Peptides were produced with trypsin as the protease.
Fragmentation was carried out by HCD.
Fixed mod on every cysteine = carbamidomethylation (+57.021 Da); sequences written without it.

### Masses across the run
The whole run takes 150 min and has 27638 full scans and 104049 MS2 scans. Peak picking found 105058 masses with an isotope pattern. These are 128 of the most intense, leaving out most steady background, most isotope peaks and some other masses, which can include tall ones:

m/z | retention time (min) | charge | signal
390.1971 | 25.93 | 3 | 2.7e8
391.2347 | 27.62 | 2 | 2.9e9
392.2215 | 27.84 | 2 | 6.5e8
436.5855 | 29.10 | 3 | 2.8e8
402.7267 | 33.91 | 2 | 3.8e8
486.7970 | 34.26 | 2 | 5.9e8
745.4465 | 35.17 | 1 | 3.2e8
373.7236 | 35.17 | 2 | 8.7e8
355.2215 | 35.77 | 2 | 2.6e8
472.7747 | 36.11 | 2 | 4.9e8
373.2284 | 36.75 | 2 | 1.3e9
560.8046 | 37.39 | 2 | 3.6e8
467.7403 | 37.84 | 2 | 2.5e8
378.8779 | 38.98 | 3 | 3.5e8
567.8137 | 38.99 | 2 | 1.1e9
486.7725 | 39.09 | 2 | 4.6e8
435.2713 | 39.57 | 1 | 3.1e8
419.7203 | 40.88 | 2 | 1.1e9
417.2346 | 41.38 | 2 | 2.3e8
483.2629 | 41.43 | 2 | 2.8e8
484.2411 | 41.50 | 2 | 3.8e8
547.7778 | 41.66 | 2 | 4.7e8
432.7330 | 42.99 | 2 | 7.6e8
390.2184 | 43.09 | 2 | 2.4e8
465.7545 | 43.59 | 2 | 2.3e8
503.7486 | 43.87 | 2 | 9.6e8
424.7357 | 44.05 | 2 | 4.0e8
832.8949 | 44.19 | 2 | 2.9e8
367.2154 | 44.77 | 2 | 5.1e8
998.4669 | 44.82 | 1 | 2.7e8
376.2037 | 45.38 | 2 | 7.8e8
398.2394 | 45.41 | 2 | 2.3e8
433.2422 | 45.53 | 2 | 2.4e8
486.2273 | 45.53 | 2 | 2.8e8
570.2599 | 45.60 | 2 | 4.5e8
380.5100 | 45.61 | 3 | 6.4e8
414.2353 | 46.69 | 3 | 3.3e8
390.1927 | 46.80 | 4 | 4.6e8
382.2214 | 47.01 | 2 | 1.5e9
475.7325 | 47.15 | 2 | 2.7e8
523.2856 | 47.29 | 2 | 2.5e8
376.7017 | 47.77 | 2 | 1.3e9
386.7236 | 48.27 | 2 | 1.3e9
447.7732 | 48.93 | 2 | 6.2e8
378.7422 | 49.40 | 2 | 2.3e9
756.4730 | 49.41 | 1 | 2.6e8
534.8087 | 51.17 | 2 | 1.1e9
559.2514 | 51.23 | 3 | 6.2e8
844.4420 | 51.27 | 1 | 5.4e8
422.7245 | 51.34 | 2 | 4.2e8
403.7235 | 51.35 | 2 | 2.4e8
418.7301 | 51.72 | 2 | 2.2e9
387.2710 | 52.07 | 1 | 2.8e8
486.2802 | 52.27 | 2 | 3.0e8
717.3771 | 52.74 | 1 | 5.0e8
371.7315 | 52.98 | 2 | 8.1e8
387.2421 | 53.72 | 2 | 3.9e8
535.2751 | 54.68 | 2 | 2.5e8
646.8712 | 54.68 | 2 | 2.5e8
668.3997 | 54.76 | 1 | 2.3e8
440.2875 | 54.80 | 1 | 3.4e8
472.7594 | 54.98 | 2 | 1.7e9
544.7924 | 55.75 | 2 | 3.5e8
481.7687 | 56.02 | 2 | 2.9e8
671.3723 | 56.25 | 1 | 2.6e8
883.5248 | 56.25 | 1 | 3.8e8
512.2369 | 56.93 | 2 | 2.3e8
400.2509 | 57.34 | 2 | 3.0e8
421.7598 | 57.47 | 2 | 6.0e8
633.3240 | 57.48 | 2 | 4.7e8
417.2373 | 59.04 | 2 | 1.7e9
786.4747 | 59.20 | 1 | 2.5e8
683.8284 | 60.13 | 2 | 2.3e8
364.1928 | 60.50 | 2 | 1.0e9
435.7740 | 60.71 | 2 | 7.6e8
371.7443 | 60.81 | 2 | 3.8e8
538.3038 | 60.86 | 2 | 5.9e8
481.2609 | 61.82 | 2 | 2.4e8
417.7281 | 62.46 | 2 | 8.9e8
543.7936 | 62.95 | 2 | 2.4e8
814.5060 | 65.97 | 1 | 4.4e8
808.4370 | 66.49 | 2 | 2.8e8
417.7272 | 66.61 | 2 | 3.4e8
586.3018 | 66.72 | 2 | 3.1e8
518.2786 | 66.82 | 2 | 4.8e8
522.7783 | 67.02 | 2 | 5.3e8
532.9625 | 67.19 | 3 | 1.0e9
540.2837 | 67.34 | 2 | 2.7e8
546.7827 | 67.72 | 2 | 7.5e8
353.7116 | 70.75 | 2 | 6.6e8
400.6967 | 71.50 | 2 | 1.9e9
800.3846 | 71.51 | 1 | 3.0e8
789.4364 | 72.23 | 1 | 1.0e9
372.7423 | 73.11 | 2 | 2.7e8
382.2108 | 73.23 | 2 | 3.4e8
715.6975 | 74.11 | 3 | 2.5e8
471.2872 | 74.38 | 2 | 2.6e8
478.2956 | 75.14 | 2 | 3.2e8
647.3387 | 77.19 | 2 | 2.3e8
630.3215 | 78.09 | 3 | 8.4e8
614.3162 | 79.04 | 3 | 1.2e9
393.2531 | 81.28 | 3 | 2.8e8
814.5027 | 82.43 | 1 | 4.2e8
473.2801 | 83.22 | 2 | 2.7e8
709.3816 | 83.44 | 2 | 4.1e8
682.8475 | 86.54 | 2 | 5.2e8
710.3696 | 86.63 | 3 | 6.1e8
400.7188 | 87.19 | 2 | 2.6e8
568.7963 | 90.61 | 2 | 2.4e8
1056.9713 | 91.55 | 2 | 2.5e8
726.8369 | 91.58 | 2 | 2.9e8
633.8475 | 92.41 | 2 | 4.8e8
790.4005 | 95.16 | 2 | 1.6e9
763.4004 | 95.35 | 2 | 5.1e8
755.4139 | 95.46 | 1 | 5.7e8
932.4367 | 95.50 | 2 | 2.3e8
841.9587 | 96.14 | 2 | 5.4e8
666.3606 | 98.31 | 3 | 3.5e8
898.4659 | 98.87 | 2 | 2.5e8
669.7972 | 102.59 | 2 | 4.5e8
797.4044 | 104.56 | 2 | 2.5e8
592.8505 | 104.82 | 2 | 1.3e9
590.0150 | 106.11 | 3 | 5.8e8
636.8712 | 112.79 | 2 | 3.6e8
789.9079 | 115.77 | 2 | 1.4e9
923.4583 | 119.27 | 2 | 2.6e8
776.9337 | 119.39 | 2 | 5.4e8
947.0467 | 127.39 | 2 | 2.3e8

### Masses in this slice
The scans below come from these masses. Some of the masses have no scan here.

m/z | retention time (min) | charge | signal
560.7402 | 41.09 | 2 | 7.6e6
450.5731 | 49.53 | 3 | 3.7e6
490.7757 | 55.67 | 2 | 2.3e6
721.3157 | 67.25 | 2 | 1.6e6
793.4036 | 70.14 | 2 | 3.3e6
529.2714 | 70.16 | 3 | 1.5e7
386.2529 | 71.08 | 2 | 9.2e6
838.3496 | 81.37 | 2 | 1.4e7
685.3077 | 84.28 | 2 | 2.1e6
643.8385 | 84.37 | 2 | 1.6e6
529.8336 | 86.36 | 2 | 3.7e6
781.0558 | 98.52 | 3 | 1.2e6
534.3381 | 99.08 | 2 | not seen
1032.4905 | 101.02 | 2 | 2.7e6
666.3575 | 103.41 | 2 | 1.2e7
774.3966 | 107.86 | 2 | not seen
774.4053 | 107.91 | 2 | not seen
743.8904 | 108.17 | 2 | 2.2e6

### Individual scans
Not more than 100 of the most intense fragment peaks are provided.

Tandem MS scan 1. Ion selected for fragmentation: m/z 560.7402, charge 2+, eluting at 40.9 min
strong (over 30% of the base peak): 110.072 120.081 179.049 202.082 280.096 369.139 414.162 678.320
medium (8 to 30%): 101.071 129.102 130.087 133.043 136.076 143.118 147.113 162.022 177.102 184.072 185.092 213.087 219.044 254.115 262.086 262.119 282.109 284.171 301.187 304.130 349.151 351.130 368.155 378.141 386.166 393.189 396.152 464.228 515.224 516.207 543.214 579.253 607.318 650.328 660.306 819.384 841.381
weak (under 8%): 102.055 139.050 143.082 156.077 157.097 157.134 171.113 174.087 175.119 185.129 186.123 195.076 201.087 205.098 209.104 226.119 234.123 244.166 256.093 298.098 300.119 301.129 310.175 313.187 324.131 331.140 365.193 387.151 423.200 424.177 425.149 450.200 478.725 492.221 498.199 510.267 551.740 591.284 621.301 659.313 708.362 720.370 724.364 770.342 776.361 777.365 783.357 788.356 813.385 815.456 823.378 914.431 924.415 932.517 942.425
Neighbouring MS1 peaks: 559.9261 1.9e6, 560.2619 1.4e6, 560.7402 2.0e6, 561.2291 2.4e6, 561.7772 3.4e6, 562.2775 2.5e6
Likeliest peptide: SPAHADVYTC 99%
Peak labels:
179.05  y1
280.10  y2
110.07  imm. H
678.32  b7
136.08  imm. Y
579.25  b6
133.04  imm. C(cam)
841.38  b8
185.09  b2
393.19  b4
650.33  a7
262.09  y2-18
464.23  b5
660.31  b7-18
492.22  int PAHAD
425.15  y3-18
813.39  a8
365.19  a4
424.18  y7-18^2
551.74  precursor-18^2
591.28  int PAHADV
924.42  b9-18
157.10  a2
914.43  a9
324.13  int HAD
423.20  int HADV
942.43  b9
823.38  b8-18

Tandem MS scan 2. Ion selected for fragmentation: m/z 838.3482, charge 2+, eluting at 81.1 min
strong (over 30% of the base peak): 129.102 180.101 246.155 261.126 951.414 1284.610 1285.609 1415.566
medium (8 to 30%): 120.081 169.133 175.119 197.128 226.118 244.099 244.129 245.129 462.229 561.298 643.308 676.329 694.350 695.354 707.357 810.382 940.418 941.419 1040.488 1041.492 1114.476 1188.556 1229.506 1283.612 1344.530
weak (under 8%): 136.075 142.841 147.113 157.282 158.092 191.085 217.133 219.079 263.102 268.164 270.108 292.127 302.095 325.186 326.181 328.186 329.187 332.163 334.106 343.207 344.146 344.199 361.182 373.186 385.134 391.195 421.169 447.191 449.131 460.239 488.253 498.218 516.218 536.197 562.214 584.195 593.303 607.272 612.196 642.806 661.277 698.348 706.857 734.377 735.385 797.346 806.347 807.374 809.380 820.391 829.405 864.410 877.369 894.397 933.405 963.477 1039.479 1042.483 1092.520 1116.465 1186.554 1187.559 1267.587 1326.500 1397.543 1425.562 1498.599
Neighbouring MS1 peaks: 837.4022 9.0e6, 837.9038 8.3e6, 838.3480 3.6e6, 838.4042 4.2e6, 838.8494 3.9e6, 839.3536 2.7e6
Likeliest peptide: no confident match

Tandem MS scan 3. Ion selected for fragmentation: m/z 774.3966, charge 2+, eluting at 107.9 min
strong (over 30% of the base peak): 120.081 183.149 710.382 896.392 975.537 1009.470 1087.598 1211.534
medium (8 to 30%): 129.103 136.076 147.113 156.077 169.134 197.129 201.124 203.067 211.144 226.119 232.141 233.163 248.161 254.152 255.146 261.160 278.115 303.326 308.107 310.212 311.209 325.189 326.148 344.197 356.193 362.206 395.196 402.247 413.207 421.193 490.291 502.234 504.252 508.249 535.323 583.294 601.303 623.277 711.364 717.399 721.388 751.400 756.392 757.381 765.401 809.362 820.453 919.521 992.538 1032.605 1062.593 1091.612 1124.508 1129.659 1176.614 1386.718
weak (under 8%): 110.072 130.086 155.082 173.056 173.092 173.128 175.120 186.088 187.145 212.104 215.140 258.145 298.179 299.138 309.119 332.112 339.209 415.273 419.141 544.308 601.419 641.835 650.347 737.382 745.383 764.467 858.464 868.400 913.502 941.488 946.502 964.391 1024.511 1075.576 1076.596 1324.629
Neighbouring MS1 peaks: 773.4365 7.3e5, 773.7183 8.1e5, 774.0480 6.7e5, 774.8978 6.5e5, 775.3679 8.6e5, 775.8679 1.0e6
Likeliest peptide: SDESPLVVADFGIAK 90%
Peak labels:
120.08  imm. F
820.45  y8
1129.66  y11
129.10  y1-18
203.07  b2
201.12  y2-17
721.39  y7
919.52  y9
147.11  y1
765.40  precursor-18^2
1032.61  y10
535.32  y5
130.09  y1-17
419.14  b4
332.11  b3
650.35  y6

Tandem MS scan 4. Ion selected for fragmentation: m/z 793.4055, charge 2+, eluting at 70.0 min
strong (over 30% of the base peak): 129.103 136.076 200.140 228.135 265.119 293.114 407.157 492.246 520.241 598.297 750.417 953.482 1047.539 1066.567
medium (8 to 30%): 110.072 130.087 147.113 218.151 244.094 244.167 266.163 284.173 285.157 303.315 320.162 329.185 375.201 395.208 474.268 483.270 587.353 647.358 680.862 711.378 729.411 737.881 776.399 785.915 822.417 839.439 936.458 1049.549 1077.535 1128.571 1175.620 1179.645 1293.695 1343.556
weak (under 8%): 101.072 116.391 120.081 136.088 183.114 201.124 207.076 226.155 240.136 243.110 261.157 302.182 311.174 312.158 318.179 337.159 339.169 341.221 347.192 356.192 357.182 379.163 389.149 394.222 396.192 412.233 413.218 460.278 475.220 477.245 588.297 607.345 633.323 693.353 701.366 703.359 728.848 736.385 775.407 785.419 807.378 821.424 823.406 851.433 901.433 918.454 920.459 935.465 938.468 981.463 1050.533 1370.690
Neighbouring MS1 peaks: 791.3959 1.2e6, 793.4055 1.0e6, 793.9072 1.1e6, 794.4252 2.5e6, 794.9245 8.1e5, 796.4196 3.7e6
Likeliest peptide: YENIINQIDAQHK 99%
Peak labels:
407.16  b3
953.48  y8
1066.57  y9
136.08  imm. Y
293.11  b2
129.10  y1-18
492.25  a4
200.14  int NI-28
520.24  b4
265.12  a2
228.14  int NI
598.30  y5
483.27  y4
147.11  y1
284.17  y2
711.38  y6
266.16  y2-18
839.44  y7
110.07  imm. H
936.46  y8-17
1293.70  y11
395.21  y3-17
822.42  y7-17
244.09  int EN
1049.55  y9-17
1179.65  y10
647.36  y11^2
130.09  y1-17
347.19  y6-18^2
341.22  int NII
935.47  y8-18
394.22  y3-18
101.07  imm. Q
633.32  b5
703.36  y12-17^2
477.25  y8^2
412.23  y3
821.42  y7-18
379.16  a3
356.19  y6^2
389.15  b3-18
243.11  int NQ

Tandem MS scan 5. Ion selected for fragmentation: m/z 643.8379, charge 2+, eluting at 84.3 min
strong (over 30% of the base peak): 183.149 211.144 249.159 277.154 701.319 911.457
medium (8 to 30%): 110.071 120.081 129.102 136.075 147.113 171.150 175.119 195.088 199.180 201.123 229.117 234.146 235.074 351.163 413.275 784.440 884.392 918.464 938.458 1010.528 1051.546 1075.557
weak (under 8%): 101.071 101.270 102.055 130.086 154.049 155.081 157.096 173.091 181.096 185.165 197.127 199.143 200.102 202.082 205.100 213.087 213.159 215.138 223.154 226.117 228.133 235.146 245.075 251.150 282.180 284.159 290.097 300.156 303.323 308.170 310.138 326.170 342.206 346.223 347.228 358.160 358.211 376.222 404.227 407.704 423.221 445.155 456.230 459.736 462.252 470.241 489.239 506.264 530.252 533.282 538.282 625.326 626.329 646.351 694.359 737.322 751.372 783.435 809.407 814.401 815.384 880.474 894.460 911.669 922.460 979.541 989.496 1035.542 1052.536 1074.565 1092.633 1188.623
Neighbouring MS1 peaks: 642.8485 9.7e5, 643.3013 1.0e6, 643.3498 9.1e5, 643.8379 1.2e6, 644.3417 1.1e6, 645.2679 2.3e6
Likeliest peptide: IYVPLPDENAR 99%
Peak labels:
911.46  y8
277.15  b2
249.16  a2
701.32  y6
136.08  imm. Y
175.12  y1
351.16  y6^2
1010.53  y9
489.24  y4
456.23  y8^2
814.40  y7
407.70  y7^2
326.17  int LPD
423.22  int PLPD
376.22  b3
102.06  imm. E
358.21  b3-18

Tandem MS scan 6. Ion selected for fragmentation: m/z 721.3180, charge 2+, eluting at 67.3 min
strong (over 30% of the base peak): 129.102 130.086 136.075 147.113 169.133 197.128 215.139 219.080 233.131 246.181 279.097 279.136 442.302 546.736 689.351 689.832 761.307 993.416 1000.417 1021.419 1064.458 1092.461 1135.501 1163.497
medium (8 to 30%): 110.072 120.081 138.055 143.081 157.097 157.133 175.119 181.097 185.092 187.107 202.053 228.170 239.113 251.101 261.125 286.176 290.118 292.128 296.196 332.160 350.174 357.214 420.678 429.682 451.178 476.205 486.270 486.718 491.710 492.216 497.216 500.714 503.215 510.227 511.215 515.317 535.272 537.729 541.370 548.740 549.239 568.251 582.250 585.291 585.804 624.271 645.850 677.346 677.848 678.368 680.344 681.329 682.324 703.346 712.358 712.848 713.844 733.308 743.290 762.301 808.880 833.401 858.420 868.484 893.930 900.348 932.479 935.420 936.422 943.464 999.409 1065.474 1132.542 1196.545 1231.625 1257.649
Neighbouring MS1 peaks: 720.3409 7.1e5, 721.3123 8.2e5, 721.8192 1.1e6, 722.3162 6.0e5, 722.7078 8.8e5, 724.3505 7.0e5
Likeliest peptide: ADRDESSPYAAM[Oxidation]L 60%
Peak labels:
279.14  y2
1163.50  b11
136.08  imm. Y
1092.46  b10
1021.42  b9
761.31  b7
215.14  y2-64
546.74  b10^2
1135.50  a11
1064.46  a10
511.22  b9^2
429.68  b8^2
350.17  y3
582.25  b11^2
743.29  b7-18
332.16  int PYA
681.33  y6
261.13  y2-18
420.68  b8-18^2
286.18  y3-64
537.73  b10-18^2
733.31  a7
290.12  int AAM[Oxidation]
357.21  y4-64

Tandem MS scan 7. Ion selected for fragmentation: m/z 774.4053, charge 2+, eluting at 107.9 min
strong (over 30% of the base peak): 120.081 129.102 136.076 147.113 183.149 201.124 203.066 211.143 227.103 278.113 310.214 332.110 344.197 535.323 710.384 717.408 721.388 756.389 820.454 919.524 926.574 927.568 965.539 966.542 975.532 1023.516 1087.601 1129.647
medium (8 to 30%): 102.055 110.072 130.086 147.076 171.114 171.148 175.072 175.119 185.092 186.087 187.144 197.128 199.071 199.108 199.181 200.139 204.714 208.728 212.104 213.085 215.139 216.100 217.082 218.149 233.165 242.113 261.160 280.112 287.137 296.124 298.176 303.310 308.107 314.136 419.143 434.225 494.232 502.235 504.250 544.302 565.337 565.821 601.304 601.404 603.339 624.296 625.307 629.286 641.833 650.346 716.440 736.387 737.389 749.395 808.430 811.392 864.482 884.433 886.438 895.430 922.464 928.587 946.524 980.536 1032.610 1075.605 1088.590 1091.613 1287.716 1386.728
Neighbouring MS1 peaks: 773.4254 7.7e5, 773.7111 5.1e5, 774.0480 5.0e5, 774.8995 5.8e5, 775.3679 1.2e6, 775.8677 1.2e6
The same precursor as scan 3 and at about the same time. Shared peaks include scan 3's y1, y5, y6, y7, y8, y9, y10 and y11.
Likeliest peptide: SDESPLVVADFGIAK 99%
Peak labels:
820.45  y8
1129.65  y11
919.52  y9
129.10  y1-18
203.07  b2
721.39  y7
120.08  imm. F
310.21  int PLV
332.11  b3
535.32  y5
201.12  y2-17
147.11  y1
296.12  int ESP-18
102.06  imm. E
298.18  int SPL
1032.61  y10
419.14  b4
130.09  y1-17
200.14  y2-18
314.14  int ESP
565.34  y11^2
650.35  y6
175.07  a2
629.29  b6
218.15  y2

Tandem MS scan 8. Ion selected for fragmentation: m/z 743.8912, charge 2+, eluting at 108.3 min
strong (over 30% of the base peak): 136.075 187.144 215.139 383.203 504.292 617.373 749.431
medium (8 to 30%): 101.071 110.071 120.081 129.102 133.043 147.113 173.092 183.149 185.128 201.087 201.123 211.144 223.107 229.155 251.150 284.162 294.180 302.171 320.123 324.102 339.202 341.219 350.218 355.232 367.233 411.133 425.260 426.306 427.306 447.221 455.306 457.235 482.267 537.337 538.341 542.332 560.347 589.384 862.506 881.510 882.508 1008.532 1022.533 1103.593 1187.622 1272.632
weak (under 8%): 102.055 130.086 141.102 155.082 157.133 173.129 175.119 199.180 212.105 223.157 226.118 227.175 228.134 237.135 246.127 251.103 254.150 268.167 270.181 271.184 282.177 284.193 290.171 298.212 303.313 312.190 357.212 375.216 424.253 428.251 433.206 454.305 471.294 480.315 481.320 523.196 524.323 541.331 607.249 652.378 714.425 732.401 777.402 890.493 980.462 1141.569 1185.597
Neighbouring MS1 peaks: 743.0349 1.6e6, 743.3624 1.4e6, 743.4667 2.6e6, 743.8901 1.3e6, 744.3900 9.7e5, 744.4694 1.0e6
Likeliest peptide: TLSYCLPGIVHIN 99%
Peak labels:
187.14  a2
749.43  y7
215.14  b2
617.37  int PGIVHI
383.20  y3
504.29  int PGIVH
136.08  imm. Y
133.04  imm. C(cam)
284.16  b3-18
411.13  int SYC
1272.63  y11
1022.53  y9
302.17  b3
862.51  y8
367.23  int PGIV
110.07  imm. H
350.22  int IVH
482.27  y4
447.22  b4-18
732.40  y7-17
652.38  y6
1185.60  y10
375.22  y7^2
607.25  b5-18
228.13  y2-18
270.18  int GIV

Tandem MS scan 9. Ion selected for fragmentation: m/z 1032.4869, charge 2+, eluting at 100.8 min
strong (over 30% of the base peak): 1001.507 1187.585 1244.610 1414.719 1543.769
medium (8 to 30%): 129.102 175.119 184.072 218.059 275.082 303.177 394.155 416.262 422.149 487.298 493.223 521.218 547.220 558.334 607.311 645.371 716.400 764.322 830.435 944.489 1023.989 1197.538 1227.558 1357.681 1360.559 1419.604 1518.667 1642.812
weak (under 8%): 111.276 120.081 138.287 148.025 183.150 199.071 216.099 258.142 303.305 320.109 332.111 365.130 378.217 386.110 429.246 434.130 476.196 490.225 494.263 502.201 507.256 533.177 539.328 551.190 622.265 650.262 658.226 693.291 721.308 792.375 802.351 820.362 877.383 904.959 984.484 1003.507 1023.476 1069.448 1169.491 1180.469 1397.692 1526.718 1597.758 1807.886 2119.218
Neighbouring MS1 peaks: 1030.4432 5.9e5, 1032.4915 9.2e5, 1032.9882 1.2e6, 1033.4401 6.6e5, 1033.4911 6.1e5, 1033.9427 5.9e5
Likeliest peptide: GCGFVEGLGWGNNASAAIQR 99%
Peak labels:
1244.61  y12
1001.51  y10
1414.72  y14
1543.77  y15
1187.59  y11
394.16  a4
303.18  y2
645.37  y6
275.08  b3
175.12  y1
830.44  y8
487.30  y4
1419.60  b14
493.22  a5
716.40  y7
1357.68  y13
416.26  y3
422.15  b4
944.49  y9
1023.99  precursor-17^2
558.33  y5
218.06  b2
521.22  b5
1642.81  y16
877.38  b9
1397.69  y14-17
1023.48  precursor-18^2
802.35  b8-18
650.26  b6
984.48  y10-17
820.36  b8
120.08  imm. F
1526.72  y15-17
622.27  a6

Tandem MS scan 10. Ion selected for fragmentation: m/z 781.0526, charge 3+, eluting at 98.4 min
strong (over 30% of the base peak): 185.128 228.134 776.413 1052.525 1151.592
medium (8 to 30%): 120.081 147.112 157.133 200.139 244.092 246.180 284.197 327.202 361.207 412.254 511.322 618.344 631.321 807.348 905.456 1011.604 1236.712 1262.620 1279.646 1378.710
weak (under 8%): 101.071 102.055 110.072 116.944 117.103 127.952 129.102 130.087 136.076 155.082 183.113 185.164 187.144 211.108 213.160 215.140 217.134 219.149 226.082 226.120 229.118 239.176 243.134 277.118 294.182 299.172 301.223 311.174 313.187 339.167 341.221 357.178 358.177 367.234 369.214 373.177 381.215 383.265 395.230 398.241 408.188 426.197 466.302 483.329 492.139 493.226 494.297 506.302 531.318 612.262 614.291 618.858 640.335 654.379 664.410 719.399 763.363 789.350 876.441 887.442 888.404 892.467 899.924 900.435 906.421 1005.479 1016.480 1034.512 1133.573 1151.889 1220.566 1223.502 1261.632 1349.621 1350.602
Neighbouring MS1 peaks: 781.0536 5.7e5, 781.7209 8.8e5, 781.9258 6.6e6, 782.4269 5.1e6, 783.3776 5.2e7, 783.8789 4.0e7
Likeliest peptide: ENLSVM[Oxidation]DNDAPGAPHLAVLSFK 90%
Peak labels:
1236.71  y12
244.09  b2
1011.60  y9
147.11  y1
120.08  imm. F
618.86  y12^2
226.08  b2-18
494.30  y4
654.38  y13^2
129.10  y1-18
506.30  y9^2
339.17  b3-18
130.09  y1-17
381.22  y3
110.07  imm. H
357.18  b3
102.06  a1
426.20  b4-18
294.18  y2
664.41  y6

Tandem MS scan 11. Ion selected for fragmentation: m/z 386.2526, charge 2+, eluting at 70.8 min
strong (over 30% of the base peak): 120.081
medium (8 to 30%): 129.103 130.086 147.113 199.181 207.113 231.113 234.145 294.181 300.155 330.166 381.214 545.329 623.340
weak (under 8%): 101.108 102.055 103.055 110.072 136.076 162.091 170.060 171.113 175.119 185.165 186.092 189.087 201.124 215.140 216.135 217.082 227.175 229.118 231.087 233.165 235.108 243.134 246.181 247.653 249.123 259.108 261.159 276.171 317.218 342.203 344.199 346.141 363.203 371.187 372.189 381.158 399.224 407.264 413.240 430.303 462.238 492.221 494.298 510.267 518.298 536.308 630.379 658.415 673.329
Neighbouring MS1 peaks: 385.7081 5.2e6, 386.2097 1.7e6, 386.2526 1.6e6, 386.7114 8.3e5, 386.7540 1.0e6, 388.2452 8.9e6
Likeliest peptide: LIDLAVK 90%
Peak labels:
147.11  y1
199.18  a2
129.10  y1-18
545.33  y5
130.09  y1-17
658.42  y6
246.18  y2
317.22  y3
430.30  y4
342.20  b3
227.18  b2
101.11  imm. K

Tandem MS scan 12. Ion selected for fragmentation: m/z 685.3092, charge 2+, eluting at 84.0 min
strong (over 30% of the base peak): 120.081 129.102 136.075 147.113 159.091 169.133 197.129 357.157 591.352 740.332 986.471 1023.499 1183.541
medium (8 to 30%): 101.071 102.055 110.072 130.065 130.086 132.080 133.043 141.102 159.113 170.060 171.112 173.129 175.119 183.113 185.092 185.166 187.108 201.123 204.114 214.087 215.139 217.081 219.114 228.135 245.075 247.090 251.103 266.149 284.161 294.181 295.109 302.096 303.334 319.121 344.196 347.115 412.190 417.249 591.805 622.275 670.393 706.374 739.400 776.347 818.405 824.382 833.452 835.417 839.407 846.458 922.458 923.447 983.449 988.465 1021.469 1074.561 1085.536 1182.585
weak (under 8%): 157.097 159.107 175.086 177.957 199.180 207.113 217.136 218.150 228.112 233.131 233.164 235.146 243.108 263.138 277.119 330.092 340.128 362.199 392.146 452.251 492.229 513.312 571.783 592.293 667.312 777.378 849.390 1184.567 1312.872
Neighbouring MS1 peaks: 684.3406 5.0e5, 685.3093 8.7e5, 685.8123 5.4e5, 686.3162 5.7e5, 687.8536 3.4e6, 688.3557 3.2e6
Likeliest peptide: WCTSEDPSLFK 99%
Peak labels:
591.35  y5
159.09  imm. W
1023.50  y9
120.08  imm. F
147.11  y1
129.10  y1-18
1183.54  y10
922.46  y8
294.18  y2
319.12  a2
347.12  b2
835.42  y7
130.09  y1-17
102.06  imm. E
706.37  y6
133.04  imm. C(cam)
818.41  y7-17

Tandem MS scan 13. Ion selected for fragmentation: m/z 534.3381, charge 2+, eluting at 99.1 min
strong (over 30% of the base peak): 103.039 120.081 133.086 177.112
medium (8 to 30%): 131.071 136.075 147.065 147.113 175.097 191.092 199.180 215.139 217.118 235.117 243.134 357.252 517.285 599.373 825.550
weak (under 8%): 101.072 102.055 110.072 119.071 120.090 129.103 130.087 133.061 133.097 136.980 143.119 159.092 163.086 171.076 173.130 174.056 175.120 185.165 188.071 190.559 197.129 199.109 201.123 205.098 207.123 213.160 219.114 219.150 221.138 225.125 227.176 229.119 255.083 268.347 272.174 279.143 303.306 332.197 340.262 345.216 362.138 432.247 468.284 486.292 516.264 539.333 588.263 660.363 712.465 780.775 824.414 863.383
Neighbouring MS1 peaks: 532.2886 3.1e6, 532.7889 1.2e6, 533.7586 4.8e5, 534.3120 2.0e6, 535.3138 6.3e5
Likeliest peptide: EIIIIEPLK 99%
Peak labels:
215.14  a2
357.25  y3
243.13  b2
599.37  y5
147.11  y1
825.55  y7
129.10  y1-18
712.47  y6
468.28  y4-18
102.06  a1
486.29  y4
130.09  y1-17
225.13  b2-18

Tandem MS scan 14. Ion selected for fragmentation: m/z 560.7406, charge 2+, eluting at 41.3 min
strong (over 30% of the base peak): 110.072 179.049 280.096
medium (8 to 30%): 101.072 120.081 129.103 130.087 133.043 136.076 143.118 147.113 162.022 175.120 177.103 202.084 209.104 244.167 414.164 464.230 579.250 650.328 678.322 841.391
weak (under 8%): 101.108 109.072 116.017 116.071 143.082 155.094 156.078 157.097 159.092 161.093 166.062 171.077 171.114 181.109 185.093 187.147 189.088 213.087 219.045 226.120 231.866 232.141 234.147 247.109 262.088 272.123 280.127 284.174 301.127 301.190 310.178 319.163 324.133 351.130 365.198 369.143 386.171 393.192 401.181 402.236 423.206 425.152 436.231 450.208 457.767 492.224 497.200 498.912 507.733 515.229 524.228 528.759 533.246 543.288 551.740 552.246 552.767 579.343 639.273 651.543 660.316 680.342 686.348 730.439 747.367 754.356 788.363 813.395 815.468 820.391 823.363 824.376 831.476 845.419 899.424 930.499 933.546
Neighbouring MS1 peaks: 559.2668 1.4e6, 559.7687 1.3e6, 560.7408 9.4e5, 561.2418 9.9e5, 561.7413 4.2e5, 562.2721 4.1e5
The same precursor as scan 1 and at about the same time. Recurring here: scan 1's b2, b4, b5, b6, b7, b8, y1 and y2.
Likeliest peptide: SPAHADVYTC 99%
Peak labels:
179.05  y1
280.10  y2
110.07  imm. H
678.32  b7
136.08  imm. Y
579.25  b6
133.04  imm. C(cam)
841.39  b8
209.10  int AH
650.33  a7
464.23  b5
324.13  int HAD
393.19  b4
185.09  b2
262.09  y2-18
660.32  b7-18
365.20  a4
157.10  a2
492.22  int PAHAD
181.11  int AH-28
425.15  y3-18
552.25  precursor-18^2 13C
813.40  a8
551.74  precursor-18^2
436.23  a5
823.36  b8-18

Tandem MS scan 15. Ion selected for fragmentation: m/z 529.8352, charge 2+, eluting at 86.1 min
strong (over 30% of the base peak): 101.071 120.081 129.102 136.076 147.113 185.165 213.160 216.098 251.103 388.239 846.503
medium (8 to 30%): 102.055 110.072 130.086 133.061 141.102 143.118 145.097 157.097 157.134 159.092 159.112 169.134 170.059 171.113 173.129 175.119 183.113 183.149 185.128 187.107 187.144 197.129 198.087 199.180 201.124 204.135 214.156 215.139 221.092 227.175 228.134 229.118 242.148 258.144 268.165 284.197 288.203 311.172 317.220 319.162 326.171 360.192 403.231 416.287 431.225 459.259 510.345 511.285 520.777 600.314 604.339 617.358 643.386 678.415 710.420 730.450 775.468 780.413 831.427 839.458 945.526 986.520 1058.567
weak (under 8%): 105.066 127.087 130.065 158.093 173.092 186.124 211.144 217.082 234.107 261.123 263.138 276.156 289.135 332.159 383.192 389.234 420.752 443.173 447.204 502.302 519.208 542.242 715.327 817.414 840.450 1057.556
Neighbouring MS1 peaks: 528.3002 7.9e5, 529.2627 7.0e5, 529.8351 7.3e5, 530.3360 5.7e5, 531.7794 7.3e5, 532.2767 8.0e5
Likeliest peptide: VIAPYVVIGK 99%
Peak labels:
185.17  a2
136.08  imm. Y
213.16  b2
129.10  y1-18
147.11  y1
388.24  y7^2
846.50  y8
204.14  y2
775.47  y7
459.26  int PYVV
360.19  int PYV
130.09  y1-17
187.11  y2-17
284.20  b3
416.29  y4
678.42  y6
317.22  y3
643.39  b6
332.16  int APY
186.12  y2-18

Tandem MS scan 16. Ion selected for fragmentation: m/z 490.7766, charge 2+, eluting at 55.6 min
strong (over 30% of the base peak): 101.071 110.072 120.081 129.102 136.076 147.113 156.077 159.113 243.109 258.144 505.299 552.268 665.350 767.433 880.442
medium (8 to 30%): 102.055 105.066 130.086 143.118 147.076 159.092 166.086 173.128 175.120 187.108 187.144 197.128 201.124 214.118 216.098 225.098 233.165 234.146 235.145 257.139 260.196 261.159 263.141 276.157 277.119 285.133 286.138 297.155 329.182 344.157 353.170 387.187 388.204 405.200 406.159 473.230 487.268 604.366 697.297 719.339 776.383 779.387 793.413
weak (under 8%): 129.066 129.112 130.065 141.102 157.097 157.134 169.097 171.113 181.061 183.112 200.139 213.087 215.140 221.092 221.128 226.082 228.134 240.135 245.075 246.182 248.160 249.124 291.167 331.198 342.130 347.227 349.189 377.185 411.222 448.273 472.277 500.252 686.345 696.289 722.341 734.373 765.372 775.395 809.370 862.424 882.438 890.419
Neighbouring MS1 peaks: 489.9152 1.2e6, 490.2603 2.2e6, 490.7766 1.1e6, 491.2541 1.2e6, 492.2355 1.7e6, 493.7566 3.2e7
Likeliest peptide: GGVYVGTLSK 99%
Peak labels:
136.08  imm. Y
129.10  y1-18
147.11  y1
767.43  y7
505.30  y5
604.37  y6
130.09  y1-17
214.12  b3
234.15  y2
377.19  b4
448.27  y4
347.23  y3
349.19  a4

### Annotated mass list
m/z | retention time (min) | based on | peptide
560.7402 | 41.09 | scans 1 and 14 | SPAHADVYTC
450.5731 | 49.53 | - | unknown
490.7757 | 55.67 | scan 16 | GGVYVGTLSK
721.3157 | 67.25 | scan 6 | ADRDESSPYAAM[Oxidation]L (uncertain)
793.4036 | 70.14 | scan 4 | YENIINQIDAQHK
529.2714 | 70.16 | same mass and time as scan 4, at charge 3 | YENIINQIDAQHK
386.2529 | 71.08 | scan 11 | LIDLAVK
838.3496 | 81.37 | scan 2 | unknown
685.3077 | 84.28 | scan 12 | WCTSEDPSLFK
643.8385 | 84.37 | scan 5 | IYVPLPDENAR
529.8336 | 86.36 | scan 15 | VIAPYVVIGK
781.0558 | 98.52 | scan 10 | ENLSVM[Oxidation]DNDAPGAPHLAVLSFK
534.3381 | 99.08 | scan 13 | EIIIIEPLK
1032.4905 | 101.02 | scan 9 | GCGFVEGLGWGNNASAAIQR
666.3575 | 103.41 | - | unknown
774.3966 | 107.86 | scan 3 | SDESPLVVADFGIAK
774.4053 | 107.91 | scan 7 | SDESPLVVADFGIAK
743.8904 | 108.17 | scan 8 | TLSYCLPGIVHIN